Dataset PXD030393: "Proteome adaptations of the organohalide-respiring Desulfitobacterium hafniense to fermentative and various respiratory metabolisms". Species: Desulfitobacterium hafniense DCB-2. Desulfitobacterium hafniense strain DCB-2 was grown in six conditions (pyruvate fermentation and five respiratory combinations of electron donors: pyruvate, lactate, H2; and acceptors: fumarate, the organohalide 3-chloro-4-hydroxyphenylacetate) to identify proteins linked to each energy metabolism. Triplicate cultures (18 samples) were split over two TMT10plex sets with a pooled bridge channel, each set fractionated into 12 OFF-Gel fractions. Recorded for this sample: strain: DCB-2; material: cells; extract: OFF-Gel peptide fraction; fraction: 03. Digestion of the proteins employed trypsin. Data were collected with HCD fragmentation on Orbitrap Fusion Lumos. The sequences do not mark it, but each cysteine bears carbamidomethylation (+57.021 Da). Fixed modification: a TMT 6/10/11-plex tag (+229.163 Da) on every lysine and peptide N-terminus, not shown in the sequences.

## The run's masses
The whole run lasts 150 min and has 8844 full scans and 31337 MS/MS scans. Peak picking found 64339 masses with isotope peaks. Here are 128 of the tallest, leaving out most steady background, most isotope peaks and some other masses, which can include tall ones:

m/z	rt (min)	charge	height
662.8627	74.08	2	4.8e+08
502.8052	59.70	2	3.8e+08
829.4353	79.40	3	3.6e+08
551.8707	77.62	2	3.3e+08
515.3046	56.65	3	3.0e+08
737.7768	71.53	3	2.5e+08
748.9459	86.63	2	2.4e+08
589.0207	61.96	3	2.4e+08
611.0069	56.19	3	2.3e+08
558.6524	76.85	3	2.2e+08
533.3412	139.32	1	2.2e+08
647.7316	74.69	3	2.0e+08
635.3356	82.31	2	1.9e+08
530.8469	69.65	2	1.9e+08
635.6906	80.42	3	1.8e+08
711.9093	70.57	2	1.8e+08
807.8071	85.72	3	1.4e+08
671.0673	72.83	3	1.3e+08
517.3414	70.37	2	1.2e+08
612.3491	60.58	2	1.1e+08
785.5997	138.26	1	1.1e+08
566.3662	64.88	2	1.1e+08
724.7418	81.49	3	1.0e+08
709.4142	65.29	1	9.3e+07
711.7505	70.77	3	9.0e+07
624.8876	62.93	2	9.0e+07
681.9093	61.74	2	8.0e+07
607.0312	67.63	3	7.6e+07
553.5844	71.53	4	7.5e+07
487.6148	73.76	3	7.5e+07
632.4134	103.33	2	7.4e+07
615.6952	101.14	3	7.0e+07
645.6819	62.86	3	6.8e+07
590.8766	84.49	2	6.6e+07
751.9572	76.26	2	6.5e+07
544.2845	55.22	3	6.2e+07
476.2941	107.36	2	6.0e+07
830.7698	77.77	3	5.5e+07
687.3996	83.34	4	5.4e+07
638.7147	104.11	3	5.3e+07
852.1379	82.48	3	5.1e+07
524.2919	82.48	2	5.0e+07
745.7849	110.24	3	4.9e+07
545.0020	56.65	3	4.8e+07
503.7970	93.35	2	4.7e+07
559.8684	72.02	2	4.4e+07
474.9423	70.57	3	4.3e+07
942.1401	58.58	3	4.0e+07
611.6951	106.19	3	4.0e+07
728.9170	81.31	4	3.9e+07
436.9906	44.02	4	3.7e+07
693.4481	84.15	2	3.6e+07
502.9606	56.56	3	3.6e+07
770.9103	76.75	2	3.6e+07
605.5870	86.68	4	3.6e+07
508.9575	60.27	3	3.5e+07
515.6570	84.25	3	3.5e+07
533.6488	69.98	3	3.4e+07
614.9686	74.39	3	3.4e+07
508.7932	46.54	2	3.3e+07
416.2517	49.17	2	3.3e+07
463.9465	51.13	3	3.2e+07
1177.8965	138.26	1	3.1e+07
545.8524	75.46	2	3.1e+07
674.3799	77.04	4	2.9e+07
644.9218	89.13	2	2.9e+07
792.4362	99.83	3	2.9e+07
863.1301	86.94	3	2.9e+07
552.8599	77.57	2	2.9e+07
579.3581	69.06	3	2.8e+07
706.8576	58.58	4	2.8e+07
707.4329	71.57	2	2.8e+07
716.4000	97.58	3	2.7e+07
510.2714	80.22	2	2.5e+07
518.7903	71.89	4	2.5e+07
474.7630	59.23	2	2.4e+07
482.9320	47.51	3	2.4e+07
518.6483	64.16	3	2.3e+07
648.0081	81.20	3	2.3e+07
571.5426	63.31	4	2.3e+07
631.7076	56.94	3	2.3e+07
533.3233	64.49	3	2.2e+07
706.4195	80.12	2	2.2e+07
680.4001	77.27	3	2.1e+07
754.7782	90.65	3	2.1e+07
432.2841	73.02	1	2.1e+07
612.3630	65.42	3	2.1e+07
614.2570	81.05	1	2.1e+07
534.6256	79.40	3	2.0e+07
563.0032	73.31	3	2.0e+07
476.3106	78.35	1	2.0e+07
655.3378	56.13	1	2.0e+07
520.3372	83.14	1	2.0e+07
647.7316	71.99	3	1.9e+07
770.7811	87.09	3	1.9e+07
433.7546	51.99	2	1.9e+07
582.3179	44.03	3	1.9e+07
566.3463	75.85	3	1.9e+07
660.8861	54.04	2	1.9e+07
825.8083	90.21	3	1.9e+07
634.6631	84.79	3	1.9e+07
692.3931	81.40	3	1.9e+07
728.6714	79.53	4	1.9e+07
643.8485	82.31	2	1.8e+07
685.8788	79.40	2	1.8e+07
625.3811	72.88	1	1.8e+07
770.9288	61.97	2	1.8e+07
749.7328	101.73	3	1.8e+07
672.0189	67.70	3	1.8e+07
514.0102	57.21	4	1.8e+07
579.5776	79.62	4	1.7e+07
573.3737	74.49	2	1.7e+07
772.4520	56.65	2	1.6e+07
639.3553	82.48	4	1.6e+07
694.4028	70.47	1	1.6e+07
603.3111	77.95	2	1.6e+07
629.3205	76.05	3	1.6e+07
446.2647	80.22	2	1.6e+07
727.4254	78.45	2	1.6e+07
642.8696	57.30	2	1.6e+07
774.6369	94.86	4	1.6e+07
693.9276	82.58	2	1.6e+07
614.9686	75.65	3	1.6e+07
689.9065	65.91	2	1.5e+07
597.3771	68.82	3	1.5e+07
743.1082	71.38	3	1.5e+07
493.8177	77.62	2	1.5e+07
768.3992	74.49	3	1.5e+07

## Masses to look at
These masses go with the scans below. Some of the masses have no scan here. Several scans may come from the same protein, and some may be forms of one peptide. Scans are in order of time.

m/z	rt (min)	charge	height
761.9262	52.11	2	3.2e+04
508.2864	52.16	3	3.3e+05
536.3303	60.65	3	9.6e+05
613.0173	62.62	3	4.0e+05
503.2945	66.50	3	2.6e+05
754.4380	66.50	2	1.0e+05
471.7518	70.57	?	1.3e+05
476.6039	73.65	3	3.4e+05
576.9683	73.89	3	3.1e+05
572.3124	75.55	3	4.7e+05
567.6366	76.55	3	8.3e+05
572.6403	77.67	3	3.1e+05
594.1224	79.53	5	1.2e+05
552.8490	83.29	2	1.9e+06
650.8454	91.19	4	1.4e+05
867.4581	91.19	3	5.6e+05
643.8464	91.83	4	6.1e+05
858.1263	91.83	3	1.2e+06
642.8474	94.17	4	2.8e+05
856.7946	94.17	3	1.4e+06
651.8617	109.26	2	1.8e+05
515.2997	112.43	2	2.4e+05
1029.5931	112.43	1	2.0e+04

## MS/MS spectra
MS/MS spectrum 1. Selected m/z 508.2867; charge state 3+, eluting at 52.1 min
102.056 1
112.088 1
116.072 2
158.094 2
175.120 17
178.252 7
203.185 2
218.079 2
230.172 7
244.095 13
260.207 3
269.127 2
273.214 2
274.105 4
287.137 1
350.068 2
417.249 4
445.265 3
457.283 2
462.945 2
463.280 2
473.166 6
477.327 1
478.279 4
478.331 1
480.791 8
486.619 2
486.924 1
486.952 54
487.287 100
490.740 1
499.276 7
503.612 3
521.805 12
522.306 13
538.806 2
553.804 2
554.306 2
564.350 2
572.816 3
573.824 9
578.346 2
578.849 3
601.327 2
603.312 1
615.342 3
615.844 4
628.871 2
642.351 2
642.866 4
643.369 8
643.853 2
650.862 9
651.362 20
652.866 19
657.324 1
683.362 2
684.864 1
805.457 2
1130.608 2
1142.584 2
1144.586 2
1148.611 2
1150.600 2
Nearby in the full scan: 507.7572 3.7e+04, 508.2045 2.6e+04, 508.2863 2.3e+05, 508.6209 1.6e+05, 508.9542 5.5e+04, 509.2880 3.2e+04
Best match: M(+15.99)ADKGEIER
ID confidence: 0.90
Source protein: Transcriptional regulator, AbiEi antitoxin, Type IV TA system (Dhaf_4655, B8FXQ1)
Marked peaks:
  486.952 p-CH4SO+++
  175.120 y1+
  573.824 y8++
  480.791 y6++
  230.172 cleaved tag
  499.276 b3-CH4SO+
  417.249 y3+
  554.306 b6++ iso1
  553.804 b6++
  158.094 y1-NH3+
  287.137 y2-NH3+
  102.056 E immonium
  112.088 R-NH3 immonium
  603.312 y5+

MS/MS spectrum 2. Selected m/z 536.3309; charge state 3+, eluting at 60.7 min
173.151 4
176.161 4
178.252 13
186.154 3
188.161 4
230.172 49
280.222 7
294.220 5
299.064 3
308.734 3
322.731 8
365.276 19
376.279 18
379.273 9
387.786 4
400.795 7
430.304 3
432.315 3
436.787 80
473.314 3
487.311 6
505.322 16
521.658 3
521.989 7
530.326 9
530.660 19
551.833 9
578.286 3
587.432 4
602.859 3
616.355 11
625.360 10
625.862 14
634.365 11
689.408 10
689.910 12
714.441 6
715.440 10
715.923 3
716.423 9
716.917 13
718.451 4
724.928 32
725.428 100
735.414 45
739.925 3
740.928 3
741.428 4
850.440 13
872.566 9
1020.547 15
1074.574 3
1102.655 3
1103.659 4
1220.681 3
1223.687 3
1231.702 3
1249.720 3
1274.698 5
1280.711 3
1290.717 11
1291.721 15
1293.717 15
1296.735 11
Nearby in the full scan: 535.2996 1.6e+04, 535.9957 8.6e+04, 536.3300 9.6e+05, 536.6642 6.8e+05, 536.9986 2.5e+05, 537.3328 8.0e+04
Best match: KGLDTEEK
ID confidence: 0.99
Source protein: Chromosome segregation ATPase-like protein (Dhaf_2035, B8FRF7)
Marked peaks:
  436.787 b4++
  230.172 cleaved tag
  735.414 y4+
  376.279 y1+
  505.322 y2+
  1020.547 y7+
  850.440 y5+
  634.365 y3+
  616.355 b7++
  551.833 b6++
  530.326 p-H2O+++
  379.273 b3++
  872.566 b4+
  322.731 b2++
  487.311 b5++
  294.220 b1++
  1103.659 b6+ iso1
  587.432 b1+
  1231.702 b7+
  1102.655 b6+

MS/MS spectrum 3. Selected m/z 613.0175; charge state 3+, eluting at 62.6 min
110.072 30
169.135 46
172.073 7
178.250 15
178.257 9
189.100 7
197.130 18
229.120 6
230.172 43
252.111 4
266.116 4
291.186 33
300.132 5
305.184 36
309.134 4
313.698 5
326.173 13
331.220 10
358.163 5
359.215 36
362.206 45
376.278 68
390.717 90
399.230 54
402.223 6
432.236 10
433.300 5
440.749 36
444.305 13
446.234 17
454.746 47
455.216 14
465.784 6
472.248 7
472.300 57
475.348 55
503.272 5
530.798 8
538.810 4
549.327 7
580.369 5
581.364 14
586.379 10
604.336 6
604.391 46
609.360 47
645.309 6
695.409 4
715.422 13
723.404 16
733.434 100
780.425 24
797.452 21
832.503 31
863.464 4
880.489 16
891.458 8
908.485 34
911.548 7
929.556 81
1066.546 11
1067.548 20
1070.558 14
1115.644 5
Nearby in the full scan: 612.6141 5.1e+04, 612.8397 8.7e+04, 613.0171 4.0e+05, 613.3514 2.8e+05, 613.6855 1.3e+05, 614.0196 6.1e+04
Best match: ELHNGQPVEEVK
ID confidence: 0.99
Source protein: DUF438 domain-containing protein (Dhaf_2669, B8FW83)
Marked peaks:
  733.434 y4+
  390.717 b5++
  929.556 y6+
  376.278 y1+
  472.300 b2+
  475.348 y2+
  454.746 b6++
  609.360 b3+
  169.135 PV-CO internal
  604.391 y3+
  362.206 b4++
  230.172 cleaved tag
  305.184 b3++
  359.215 b1+
  908.485 b6+
  832.503 y5+
  110.072 H immonium
  780.425 b5+
  197.130 PV internal
  446.234 b6-NH3++
  880.489 a6+
  723.404 b4+
  581.364 a3+
  455.216 PVEE internal
  326.173 PVE internal
  715.422 y4-H2O+
  444.305 a2+
  331.220 a1+
  586.379 y3-H2O+
  891.458 b6-NH3+
  172.073 NG internal
  911.548 y6-H2O+
  229.120 VE internal
  358.163 VEE internal
  300.132 NGQ internal
  503.272 b7++
  309.134 HNG internal
  252.111 HN internal
  695.409 a4+

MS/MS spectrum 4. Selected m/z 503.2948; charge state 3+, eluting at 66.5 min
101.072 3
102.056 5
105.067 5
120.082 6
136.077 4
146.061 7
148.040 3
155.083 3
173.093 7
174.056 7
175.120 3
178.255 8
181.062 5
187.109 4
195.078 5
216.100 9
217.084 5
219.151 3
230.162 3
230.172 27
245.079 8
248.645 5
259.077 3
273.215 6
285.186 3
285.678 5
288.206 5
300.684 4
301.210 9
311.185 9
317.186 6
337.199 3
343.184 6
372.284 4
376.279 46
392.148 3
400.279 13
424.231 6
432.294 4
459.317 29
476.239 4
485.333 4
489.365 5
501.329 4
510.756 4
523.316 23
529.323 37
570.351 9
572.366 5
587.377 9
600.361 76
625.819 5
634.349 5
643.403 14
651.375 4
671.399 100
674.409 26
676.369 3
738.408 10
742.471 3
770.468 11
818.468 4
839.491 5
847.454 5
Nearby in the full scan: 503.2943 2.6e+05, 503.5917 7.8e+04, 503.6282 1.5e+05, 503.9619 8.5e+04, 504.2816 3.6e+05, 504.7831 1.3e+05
Best match: AVEAAVSQM(+15.99)K
ID confidence: 0.99
Source protein: Methyl-accepting chemotaxis sensory transducer (Dhaf_1373, B8G2B1)
Marked peaks:
  671.399 b5+
  600.361 b4+
  376.279 y1+
  529.323 b3+
  459.317 y2-CH4SO+
  230.172 cleaved tag
  674.409 y4-CH4SO+
  523.316 y2+
  643.403 a5+
  400.279 b2+
  770.468 b6+
  738.408 y4+
  216.100 SQ internal
  587.377 y3-CH4SO+
  301.210 b1+
  273.215 a1+
  102.056 E immonium
  839.491 b7-H2O+
  634.349 y3-NH3+
  572.366 a4+
  651.375 y3+
  372.284 a2+
  187.109 VS internal
  501.329 a3+
  101.072 Q immonium
  742.471 a6+

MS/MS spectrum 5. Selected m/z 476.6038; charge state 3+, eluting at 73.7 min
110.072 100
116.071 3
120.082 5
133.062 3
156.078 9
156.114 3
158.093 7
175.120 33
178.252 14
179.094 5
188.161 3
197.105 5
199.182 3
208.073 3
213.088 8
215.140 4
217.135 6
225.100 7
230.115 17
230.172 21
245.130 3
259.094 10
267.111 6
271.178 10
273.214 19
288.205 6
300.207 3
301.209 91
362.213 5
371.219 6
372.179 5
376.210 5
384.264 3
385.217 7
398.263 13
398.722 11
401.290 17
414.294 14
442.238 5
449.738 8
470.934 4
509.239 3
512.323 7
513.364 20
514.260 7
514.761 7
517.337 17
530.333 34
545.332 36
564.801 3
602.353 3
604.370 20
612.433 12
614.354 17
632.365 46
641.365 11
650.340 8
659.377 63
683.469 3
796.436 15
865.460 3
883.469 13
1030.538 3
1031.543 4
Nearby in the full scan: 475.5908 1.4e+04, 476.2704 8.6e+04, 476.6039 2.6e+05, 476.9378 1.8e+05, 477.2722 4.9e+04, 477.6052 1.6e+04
Best match: APFSHEELIR
ID confidence: 0.99
Source protein: Reductive dehalogenase (Dhaf_0713, B8FVZ1)
Marked peaks:
  110.072 H immonium
  301.209 b1+
  659.377 y5+
  632.365 b4+
  545.332 b3+
  530.333 y4+
  175.120 y1+
  230.172 cleaved tag
  604.370 a4+
  273.214 a1+
  517.337 a3+
  614.354 b4-H2O+
  401.290 y3+
  796.436 y6+
  398.263 b2+
  883.469 y7+
  641.365 y5-H2O+
  398.722 y6++
  271.178 y2-NH3+
  259.094 EE internal
  449.738 b6++
  225.100 SH internal
  512.323 y4-H2O+
  514.761 b7++ iso1
  514.260 b7++
  158.093 y1-NH3+
  385.217 b5++
  267.111 HE internal
  288.205 y2+
  217.135 PF-CO internal
  376.210 b5-H2O++
  120.082 F immonium
  442.238 y7++
  197.105 SH-CO internal
  372.179 EEL internal
  1031.543 y8+ iso1
  509.239 HEEL internal
  384.264 y3-NH3+
  865.460 y7-H2O+
  245.130 PF internal
  1030.538 y8+

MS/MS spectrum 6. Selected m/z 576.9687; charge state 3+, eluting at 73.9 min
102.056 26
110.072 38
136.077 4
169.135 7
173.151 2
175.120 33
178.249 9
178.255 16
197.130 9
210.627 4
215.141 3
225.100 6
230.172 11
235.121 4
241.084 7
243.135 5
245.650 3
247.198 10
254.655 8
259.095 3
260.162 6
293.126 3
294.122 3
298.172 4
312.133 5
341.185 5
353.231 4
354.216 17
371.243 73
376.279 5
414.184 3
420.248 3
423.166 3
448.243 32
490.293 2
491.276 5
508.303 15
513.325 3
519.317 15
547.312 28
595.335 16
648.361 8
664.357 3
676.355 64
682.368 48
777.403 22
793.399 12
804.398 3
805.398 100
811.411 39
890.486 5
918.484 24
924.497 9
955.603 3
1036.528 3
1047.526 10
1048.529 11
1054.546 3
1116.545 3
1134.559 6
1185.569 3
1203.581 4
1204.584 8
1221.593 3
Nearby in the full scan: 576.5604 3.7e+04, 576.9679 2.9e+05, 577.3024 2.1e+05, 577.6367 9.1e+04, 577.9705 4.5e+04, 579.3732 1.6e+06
Best match: W(+31.99)VEELESSHPVR
ID confidence: 0.90
Source protein: Stage IV sporulation protein A (Dhaf_3378, B8G2P6)
Marked peaks:
  805.398 b4+
  371.243 y3+
  676.355 b3+
  682.368 y6+
  811.411 y7+
  110.072 H immonium
  175.120 y1+
  448.243 b1+
  547.312 b2+
  102.056 E immonium
  918.484 b5+
  777.403 a4+
  354.216 y3-NH3+
  595.335 y5+
  508.303 y4+
  519.317 a2+
  793.399 y7-H2O+
  230.172 cleaved tag
  1048.529 b6+ iso1
  1047.526 b6+
  924.497 y8+
  197.130 PV internal
  648.361 a3+
  254.655 y4++
  241.084 EE-H2O internal
  169.135 PV-CO internal
  225.100 SH internal
  1134.559 b7+
  491.276 y4-NH3+
  312.133 SSH internal
  890.486 a5+
  243.135 EL internal
  298.172 y5++
  353.231 y3-H2O+
  235.121 HP internal
  1203.581 b8-H2O+
  664.357 y6-H2O+
  1221.593 b8+
  420.248 a1+
  1116.545 b7-H2O+
  294.122 SSH-H2O internal
  215.141 EL-CO internal
  259.095 EE internal
  490.293 y4-H2O+

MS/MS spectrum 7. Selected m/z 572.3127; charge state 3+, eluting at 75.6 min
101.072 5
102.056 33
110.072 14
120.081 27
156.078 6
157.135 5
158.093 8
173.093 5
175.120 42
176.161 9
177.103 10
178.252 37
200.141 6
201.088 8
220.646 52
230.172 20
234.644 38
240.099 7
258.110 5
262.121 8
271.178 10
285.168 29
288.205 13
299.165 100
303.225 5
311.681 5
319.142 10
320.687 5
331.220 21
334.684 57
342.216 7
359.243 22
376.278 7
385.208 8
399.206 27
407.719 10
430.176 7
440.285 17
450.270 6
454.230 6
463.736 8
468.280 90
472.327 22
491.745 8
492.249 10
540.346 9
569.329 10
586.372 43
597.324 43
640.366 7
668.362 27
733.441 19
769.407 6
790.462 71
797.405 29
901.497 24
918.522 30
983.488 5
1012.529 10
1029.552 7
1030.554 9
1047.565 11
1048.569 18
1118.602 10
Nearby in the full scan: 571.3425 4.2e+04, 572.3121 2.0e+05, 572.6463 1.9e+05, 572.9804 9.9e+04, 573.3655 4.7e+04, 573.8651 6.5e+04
Best match: THEAEQGFNLALR
ID confidence: 0.99
Source protein: Reductive dehalogenase (Dhaf_0713, B8FVZ1)
Marked peaks:
  299.165 b3++
  468.280 b2+
  790.462 y7+
  334.684 b4++
  597.324 b3+
  586.372 y5+
  175.120 y1+
  234.644 b2++
  102.056 E immonium
  918.522 y8+
  797.405 b5+
  120.081 F immonium
  668.362 b4+
  399.206 b5++
  901.497 y8-NH3+
  359.243 y3+
  472.327 y4+
  331.220 b1+
  230.172 cleaved tag
  733.441 y6+
  440.285 a2+
  110.072 H immonium
  288.205 y2+
  1047.565 y9+
  319.142 GFN internal
  1118.602 y10+
  492.249 b7++ iso1
  271.178 y2-NH3+
  569.329 a3+
  201.088 EA internal
  158.093 y1-NH3+
  491.745 b7++
  262.121 FN internal
  240.099 EQ-H2O internal
  1029.552 y9-H2O+
  342.216 y3-NH3+
  640.366 a4+
  769.407 a5+
  450.270 b2-H2O+
  454.230 b6-H2O++
  258.110 EQ internal
  173.093 EA-CO internal
  101.072 Q immonium
  303.225 a1+

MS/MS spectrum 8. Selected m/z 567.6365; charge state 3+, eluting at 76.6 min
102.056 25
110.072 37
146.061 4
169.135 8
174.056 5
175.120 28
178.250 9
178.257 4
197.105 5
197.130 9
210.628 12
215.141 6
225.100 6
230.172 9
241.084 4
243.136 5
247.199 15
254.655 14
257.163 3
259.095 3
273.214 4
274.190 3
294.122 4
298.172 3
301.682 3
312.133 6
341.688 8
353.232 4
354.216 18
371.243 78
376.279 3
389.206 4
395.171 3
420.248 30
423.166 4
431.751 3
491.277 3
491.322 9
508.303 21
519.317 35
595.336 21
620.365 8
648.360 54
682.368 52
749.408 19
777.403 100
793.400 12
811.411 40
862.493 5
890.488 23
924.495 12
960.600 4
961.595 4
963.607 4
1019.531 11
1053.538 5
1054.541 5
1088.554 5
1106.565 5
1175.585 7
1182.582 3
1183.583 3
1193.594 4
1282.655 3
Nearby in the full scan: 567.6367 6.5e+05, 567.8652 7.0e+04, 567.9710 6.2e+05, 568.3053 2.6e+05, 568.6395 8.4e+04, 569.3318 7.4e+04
Relative to scan 6, this peptide measures about 28.00 Da lighter. The peaks in common include scan 6's y3+, y4+, y4++, y5+, y5++, y6+, y7+ and y8+. Shifted by that mass: scan 6's b1+ to 420.248, b2+ to 519.317, b3+ to 648.360, b4+ to 777.403, b5+ to 890.488.
Best match: W(+3.99)VEELESSHPVR
ID confidence: 0.90
Source protein: Stage IV sporulation protein A (Dhaf_3378, B8G2P6)
Marked peaks:
  777.403 b4+
  371.243 y3+
  648.360 b3+
  682.368 y6+
  811.411 y7+
  110.072 H immonium
  519.317 b2+
  420.248 b1+
  175.120 y1+
  102.056 E immonium
  890.488 b5+
  595.336 y5+
  508.303 y4+
  749.408 a4+
  354.216 y3-NH3+
  254.655 y4++
  793.400 y7-H2O+
  924.495 y8+
  1019.531 b6+
  197.130 PV internal
  230.172 cleaved tag
  491.322 a2+
  341.688 y6++
  620.365 a3+
  169.135 PV-CO internal
  1175.585 b8-H2O+
  215.141 EL-CO internal
  225.100 SH internal
  312.133 SSH internal
  862.493 a5+
  1106.565 b7+
  1054.541 y9+ iso1
  1053.538 y9+
  197.105 SH-CO internal
  1088.554 b7-H2O+
  243.136 EL internal
  1193.594 b8+
  241.084 EE-H2O internal
  353.232 y3-H2O+
  294.122 SSH-H2O internal
  274.190 y2+
  259.095 EE internal
  1183.583 y10+ iso1
  1182.582 y10+
  257.163 y2-NH3+
  491.277 y4-NH3+
  298.172 y5++

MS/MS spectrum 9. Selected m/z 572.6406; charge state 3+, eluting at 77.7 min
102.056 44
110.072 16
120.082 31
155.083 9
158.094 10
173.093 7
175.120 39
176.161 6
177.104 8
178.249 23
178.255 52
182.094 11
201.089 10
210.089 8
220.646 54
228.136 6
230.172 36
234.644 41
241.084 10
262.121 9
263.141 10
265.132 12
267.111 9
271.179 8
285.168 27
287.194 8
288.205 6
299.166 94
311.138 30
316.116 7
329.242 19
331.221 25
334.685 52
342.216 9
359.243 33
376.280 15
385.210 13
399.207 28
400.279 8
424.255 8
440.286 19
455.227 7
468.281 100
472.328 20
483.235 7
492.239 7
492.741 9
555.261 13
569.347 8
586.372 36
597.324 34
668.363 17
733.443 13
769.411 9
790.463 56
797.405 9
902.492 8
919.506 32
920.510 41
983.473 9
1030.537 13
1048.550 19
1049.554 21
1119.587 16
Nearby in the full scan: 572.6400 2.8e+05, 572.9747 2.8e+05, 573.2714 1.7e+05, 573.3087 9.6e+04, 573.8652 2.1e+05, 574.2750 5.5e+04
Relative to scan 7, the neutral mass is about 0.98 Da heavier. Recurring here: that scan's b5++, y1+, y2+, y3+, y4+, y5+, y6+ and y7+. Shifted by that mass, divided by the ion's charge: that scan's b7++ to 492.239, y8+ to 919.506, y9+ to 1048.550, y10+ to 1119.587.
Best match: THEAEQ(+0.98)GFNLALR
ID confidence: 0.99
Source protein: Reductive dehalogenase (Dhaf_0713, B8FVZ1)
Marked peaks:
  468.281 b2+
  299.166 b3++
  790.463 y7+
  334.685 b4++
  102.056 E immonium
  234.644 b2++
  175.120 y1+
  230.172 cleaved tag
  586.372 y5+
  597.324 b3+
  359.243 y3+
  919.506 y8+
  120.082 F immonium
  399.207 b5++
  331.221 b1+
  1049.554 y9+ iso1
  472.328 y4+
  440.286 a2+
  1048.550 y9+
  668.363 b4+
  110.072 H immonium
  1119.587 y10+
  733.443 y6+
  1030.537 y9-H2O+
  201.089 EA internal
  158.094 y1-NH3+
  267.111 HE internal
  983.473 b7+
  769.411 a5+
  342.216 y3-NH3+
  797.405 b5+
  262.121 FN internal
  492.741 b7++ iso1
  271.179 y2-NH3+
  569.347 y5-NH3+
  316.116 EQ(+0.98)G internal
  492.239 b7++
  483.235 b7-H2O++
  173.093 EA-CO internal
  228.136 NL internal
  288.205 y2+

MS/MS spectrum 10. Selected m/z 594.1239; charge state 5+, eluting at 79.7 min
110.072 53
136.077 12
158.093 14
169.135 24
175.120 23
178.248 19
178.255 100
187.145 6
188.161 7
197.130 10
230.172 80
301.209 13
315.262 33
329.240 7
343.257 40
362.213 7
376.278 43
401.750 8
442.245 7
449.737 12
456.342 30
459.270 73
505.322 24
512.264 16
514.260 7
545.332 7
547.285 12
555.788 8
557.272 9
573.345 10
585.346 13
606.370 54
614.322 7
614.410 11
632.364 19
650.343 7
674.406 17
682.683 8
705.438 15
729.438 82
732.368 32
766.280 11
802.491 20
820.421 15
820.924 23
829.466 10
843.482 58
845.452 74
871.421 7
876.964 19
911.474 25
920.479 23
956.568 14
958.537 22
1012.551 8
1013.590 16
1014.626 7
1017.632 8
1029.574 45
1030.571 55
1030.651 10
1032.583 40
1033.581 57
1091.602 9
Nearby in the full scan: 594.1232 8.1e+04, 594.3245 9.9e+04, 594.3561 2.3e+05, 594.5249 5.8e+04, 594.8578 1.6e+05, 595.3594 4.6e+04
Against scan 5, the neutral mass is about 1538.79 Da heavier. The peaks in common include scan 5's b1+, b3+, b4+, b6++ and b7++.
Best match: APFSHEELIRDDISHSTPVTEK
ID confidence: 0.99
Source protein: Reductive dehalogenase (Dhaf_0713, B8FVZ1)
Marked peaks:
  230.172 cleaved tag
  606.370 y3+
  110.072 H immonium
  376.278 y1+
  911.474 b14-H2O++
  505.322 y2+
  820.924 b12++ iso1
  920.479 b14++
  802.491 y5+
  876.964 b13++
  632.364 b4+
  705.438 y4+
  820.421 b12++
  301.209 b1+
  449.737 b6++
  547.285 b12+++
  401.750 y5++
  514.260 b7++
  545.332 b3+

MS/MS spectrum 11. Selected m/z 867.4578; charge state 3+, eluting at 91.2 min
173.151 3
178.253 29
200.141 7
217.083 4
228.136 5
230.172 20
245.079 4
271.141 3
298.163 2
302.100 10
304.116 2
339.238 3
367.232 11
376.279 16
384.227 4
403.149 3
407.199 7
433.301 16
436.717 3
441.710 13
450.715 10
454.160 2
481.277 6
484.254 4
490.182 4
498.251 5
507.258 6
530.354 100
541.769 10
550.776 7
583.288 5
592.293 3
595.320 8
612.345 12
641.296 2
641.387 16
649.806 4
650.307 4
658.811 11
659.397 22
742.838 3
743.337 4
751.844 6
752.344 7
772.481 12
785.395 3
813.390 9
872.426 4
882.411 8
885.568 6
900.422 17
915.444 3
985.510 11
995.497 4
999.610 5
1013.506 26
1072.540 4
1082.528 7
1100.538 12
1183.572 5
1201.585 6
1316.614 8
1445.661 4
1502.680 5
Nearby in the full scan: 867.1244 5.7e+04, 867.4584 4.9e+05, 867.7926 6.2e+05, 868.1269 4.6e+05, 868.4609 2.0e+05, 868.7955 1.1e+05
Best match: HNNW(+31.99)SLSTDEGVNLLEPGK
ID confidence: 0.90
Source protein: Glutamine synthetase catalytic region (Dhaf_1327, B8G265)
Marked peaks:
  530.354 y3+
  1013.506 b6+
  659.397 y4+
  230.172 cleaved tag
  900.422 b5+
  376.279 y1+
  641.387 y4-H2O+
  433.301 y2+
  441.710 b5-H2O++
  772.481 y5+
  1100.538 b7+
  367.232 b1+
  985.510 a6+
  658.811 b9++
  450.715 b5++
  302.100 DEG internal
  541.769 b7-H2O++
  813.390 b4+
  1316.614 b9+
  882.411 b5-H2O+
  595.320 b3+
  752.344 b11++ iso1
  200.141 NL-CO internal
  1082.528 b7-H2O+
  550.776 b7++
  407.199 b4++
  751.844 b11++
  507.258 b6++
  1201.585 b8+
  481.277 b2+
  885.568 y6+
  1502.680 b11+
  228.136 NL internal
  498.251 b6-H2O++
  999.610 y7+
  1183.572 b8-H2O+
  1072.540 a7+
  995.497 b6-H2O+
  650.307 b9-H2O++ iso1
  245.079 DE internal
  217.083 TD internal
  1445.661 b10+
  743.337 b11-NH3++
  872.426 a5+
  649.806 b9-H2O++
  384.227 GVNL internal
  271.141 GVN internal
  592.293 b8-H2O++
  742.838 b11-H2O++
  785.395 a4+
  403.149 TDEG internal
  339.238 a1+
  298.163 b3++
  304.116 STD internal

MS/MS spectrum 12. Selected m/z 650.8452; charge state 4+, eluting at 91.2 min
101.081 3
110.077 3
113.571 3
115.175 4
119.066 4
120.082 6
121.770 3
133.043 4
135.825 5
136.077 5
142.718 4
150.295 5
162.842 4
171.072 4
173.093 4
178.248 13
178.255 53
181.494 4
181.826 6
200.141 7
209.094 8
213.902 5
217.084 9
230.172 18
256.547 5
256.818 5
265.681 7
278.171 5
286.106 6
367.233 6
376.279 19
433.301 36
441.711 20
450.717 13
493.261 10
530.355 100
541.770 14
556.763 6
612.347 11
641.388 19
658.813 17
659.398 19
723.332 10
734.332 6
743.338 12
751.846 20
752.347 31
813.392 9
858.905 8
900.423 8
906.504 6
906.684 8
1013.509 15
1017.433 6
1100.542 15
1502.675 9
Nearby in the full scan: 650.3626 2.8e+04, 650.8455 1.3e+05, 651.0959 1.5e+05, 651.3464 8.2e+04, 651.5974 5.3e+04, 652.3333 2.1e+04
The same neutral mass as scan 11, at another charge and at about the same time. Shared peaks include scan 11's b7+, b9++, b11+, b11++, y1+, y2+, y3+ and y4+.
Best match: HNNW(+31.99)SLSTDEGVNLLEPGK
ID confidence: 0.85
Source protein: Glutamine synthetase catalytic region (Dhaf_1327, B8G265)
Marked peaks:
  530.355 y3+
  433.301 y2+
  752.347 b11++ iso1
  751.846 b11++
  441.711 b5-H2O++
  659.398 y4+
  641.388 y4-H2O+
  376.279 y1+
  230.172 cleaved tag
  658.813 b9++
  1013.509 b6+
  1100.542 b7+
  541.770 b7-H2O++
  450.717 b5++
  743.338 b11-NH3++
  723.332 b10++
  813.392 b4+
  217.084 TD internal
  1502.675 b11+
  900.423 b5+
  265.681 y3++
  367.233 b1+

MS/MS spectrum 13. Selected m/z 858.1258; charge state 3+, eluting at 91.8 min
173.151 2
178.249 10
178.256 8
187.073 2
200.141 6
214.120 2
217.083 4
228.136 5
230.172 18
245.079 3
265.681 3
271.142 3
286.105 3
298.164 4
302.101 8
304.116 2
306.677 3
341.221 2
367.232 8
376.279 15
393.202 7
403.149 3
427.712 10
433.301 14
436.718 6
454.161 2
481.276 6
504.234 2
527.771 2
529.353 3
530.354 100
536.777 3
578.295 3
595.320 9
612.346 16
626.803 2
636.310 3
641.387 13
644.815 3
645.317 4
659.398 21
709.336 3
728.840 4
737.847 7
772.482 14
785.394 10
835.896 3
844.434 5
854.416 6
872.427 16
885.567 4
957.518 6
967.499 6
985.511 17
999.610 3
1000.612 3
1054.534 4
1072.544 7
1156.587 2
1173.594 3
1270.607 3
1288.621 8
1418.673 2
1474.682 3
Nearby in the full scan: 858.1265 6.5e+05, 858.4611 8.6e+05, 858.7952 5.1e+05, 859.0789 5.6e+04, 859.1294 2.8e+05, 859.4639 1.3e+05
Relative to scan 11, this peptide measures about 28.00 Da lighter. The peaks in common include scan 11's b3++, y1+, y2+, y3+, y4+, y5+, y6+ and y7+. Shifted by that mass, divided by the ion's charge: that scan's b4+ to 785.394, b4++ to 393.202, b5+ to 872.427, b5++ to 436.718, b6+ to 985.511.
Best match: HNNW(+3.99)SLSTDEGVNLLEPGK
ID confidence: 0.90
Source protein: Glutamine synthetase catalytic region (Dhaf_1327, B8G265)
Marked peaks:
  530.354 y3+
  659.398 y4+
  230.172 cleaved tag
  985.511 b6+
  872.427 b5+
  376.279 y1+
  433.301 y2+
  772.482 y5+
  641.387 y4-H2O+
  785.394 b4+
  427.712 b5-H2O++
  595.320 b3+
  367.232 b1+
  302.101 DEG internal
  1288.621 b9+
  1072.544 b7+
  393.202 b4++
  737.847 b11++
  957.518 a6+
  481.276 b2+
  436.718 b5++
  854.416 b5-H2O+
  200.141 NL-CO internal
  967.499 b6-H2O+
  228.136 NL internal
  844.434 a5+
  645.317 b9++ iso1
  1054.534 b7-H2O+
  298.164 b3++
  217.083 TD internal
  885.567 y6+
  728.840 b11-H2O++
  1000.612 y7+ iso1
  536.777 b7++
  265.681 y3++
  999.610 y7+
  644.815 b9++
  1474.682 b11+
  1173.594 b8+
  286.105 STD-H2O internal
  578.295 b3-NH3+
  709.336 b10++
  835.896 b13-NH3++
  1270.607 b9-H2O+
  245.079 DE internal
  403.149 TDEG internal
  271.142 GVN internal
  527.771 b7-H2O++
  214.120 VN internal
  187.073 EG internal
  304.116 STD internal
  341.221 NLL internal

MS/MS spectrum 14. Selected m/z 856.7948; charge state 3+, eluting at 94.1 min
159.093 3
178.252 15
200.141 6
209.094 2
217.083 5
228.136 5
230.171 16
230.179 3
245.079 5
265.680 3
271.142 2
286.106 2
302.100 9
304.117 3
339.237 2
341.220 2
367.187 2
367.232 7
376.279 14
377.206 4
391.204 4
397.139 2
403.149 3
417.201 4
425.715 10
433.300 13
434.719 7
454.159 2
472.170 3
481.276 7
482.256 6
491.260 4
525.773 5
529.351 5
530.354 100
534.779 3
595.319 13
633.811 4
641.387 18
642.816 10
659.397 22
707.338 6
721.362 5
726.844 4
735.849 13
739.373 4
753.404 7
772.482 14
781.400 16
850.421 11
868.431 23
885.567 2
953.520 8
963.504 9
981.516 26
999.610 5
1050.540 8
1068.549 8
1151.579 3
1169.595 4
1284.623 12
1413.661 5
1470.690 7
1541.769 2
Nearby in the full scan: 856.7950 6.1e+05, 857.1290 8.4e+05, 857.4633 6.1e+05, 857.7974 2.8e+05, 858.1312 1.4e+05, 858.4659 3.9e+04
Against scan 13, the neutral mass is about 3.99 Da lighter. Shared peaks include that scan's y1+, y2+, y3+, y3++, y4+, y5+, y6+ and y7+. Shifted by that mass, divided by the ion's charge: that scan's b4+ to 781.400, b4++ to 391.204, b5+ to 868.431, b5++ to 434.719, b6+ to 981.516.
Best match: HNNWSLSTDEGVNLLEPGK
ID confidence: 0.99
Source protein: Glutamine synthetase catalytic region (Dhaf_1327, B8G265)
Marked peaks:
  530.354 y3+
  981.516 b6+
  868.431 b5+
  659.397 y4+
  641.387 y4-H2O+
  781.400 b4+
  230.171 cleaved tag
  376.279 y1+
  772.482 y5+
  433.300 y2+
  735.849 b11++
  595.319 b3+
  1284.623 b9+
  850.421 b5-H2O+
  642.816 b9++
  425.715 b5-H2O++
  963.504 b6-H2O+
  302.100 DEG internal
  1068.549 b7+
  953.520 a6+
  1050.540 b7-H2O+
  434.719 b5++
  367.232 b1+
  753.404 a4+
  481.276 b2+
  1470.690 b11+
  482.256 b6-H2O++
  200.141 NL-CO internal
  707.338 b10++
  999.610 y7+
  525.773 b7-H2O++
  1413.661 b10+
  245.079 DE internal
  217.083 TD internal
  228.136 NL internal
  726.844 b11-H2O++
  1169.595 b8+
  391.204 b4++
  633.811 b9-H2O++
  417.201 LSTD internal
  491.260 b6++
  534.779 b7++
  1151.579 b8-H2O+
  403.149 TDEG internal
  265.680 y3++
  159.093 W immonium
  304.117 STD internal
  271.142 GVN internal
  286.106 STD-H2O internal
  341.220 NLL internal
  885.567 y6+
  339.237 a1+

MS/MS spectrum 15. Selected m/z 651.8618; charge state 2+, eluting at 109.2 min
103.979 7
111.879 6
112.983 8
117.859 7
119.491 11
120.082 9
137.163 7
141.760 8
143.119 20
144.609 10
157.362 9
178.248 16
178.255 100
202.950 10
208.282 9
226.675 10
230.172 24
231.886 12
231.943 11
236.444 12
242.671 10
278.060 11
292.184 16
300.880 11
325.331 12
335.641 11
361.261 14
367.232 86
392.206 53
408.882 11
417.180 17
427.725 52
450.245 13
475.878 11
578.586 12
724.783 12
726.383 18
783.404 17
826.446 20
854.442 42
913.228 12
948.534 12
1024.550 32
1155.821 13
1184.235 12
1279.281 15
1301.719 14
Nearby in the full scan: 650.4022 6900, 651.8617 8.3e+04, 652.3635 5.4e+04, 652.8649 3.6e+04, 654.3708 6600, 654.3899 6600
Best match: HPFDGALGIF
ID confidence: 0.95
Source protein: Reductive dehalogenase (Dhaf_0713, B8FVZ1)
Marked peaks:
  367.232 b1+
  392.206 b5++
  427.725 b6++
  854.442 b6+
  1024.550 b8+
  230.172 cleaved tag
  826.446 a6+
  726.383 b4+
  783.404 b5+
  417.180 PFDG internal
  120.082 F immonium

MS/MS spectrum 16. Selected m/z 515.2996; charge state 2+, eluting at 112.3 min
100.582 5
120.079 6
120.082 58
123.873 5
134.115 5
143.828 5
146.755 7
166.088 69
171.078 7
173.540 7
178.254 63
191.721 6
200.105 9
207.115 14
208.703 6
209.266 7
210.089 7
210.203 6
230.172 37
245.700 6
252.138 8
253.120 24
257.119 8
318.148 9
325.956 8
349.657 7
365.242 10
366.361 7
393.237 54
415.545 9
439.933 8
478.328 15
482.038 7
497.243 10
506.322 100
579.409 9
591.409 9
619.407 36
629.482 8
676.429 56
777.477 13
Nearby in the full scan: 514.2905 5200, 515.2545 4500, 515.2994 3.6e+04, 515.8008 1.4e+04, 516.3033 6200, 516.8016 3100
Best match: YLLGTSF
ID confidence: 0.99
Source protein: Argininosuccinate synthase (argG, B8FWX2)
Marked peaks:
  506.322 b2+
  166.088 y1+
  120.082 F immonium
  676.429 b4+
  393.237 b1+
  230.172 cleaved tag
  619.407 b3+
  253.120 y2+
  478.328 a2+
  777.477 b5+
  365.242 a1+
  591.409 a3+

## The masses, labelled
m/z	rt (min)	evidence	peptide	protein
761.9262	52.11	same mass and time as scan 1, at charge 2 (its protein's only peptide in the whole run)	M(+15.99)ADKGEIER	Transcriptional regulator, AbiEi antitoxin, Type IV TA system (B8FXQ1) (rests on one peptide)
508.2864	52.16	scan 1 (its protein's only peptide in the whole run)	M(+15.99)ADKGEIER	Transcriptional regulator, AbiEi antitoxin, Type IV TA system (B8FXQ1) (rests on one peptide)
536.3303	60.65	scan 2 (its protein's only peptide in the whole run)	KGLDTEEK	Chromosome segregation ATPase-like protein (B8FRF7) (rests on one peptide)
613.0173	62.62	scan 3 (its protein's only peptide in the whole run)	ELHNGQPVEEVK	DUF438 domain-containing protein (B8FW83) (rests on one peptide)
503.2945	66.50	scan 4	AVEAAVSQM(+15.99)K	Methyl-accepting chemotaxis sensory transducer (B8G2B1)
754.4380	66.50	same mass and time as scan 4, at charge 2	AVEAAVSQM(+15.99)K	Methyl-accepting chemotaxis sensory transducer (B8G2B1)
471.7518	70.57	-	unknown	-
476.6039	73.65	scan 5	APFSHEELIR	Reductive dehalogenase (B8FVZ1)
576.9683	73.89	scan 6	W(+31.99)VEELESSHPVR	Stage IV sporulation protein A (B8G2P6)
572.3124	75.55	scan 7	THEAEQGFNLALR	Reductive dehalogenase (B8FVZ1)
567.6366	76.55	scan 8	W(+3.99)VEELESSHPVR	Stage IV sporulation protein A (B8G2P6)
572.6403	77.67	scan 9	THEAEQ(+0.98)GFNLALR	Reductive dehalogenase (B8FVZ1)
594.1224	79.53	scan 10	APFSHEELIRDDISHSTPVTEK	Reductive dehalogenase (B8FVZ1)
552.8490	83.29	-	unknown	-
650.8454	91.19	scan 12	HNNW(+31.99)SLSTDEGVNLLEPGK	Glutamine synthetase catalytic region (B8G265)
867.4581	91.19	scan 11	HNNW(+31.99)SLSTDEGVNLLEPGK	Glutamine synthetase catalytic region (B8G265)
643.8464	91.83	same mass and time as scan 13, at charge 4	HNNW(+3.99)SLSTDEGVNLLEPGK	Glutamine synthetase catalytic region (B8G265)
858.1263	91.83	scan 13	HNNW(+3.99)SLSTDEGVNLLEPGK	Glutamine synthetase catalytic region (B8G265)
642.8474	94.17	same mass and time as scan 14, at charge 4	HNNWSLSTDEGVNLLEPGK	Glutamine synthetase catalytic region (B8G265)
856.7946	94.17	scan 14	HNNWSLSTDEGVNLLEPGK	Glutamine synthetase catalytic region (B8G265)
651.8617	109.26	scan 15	HPFDGALGIF	Reductive dehalogenase (B8FVZ1)
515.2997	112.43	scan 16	YLLGTSF	argG
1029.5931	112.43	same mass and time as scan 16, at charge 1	YLLGTSF	argG

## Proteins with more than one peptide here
- Scans 5, 7, 9, 10 and 15: 4 peptides of Reductive dehalogenase (Dhaf_0713, B8FVZ1). These scans cover residues 100-112, 132-141 and 199-220 of its 458 residues.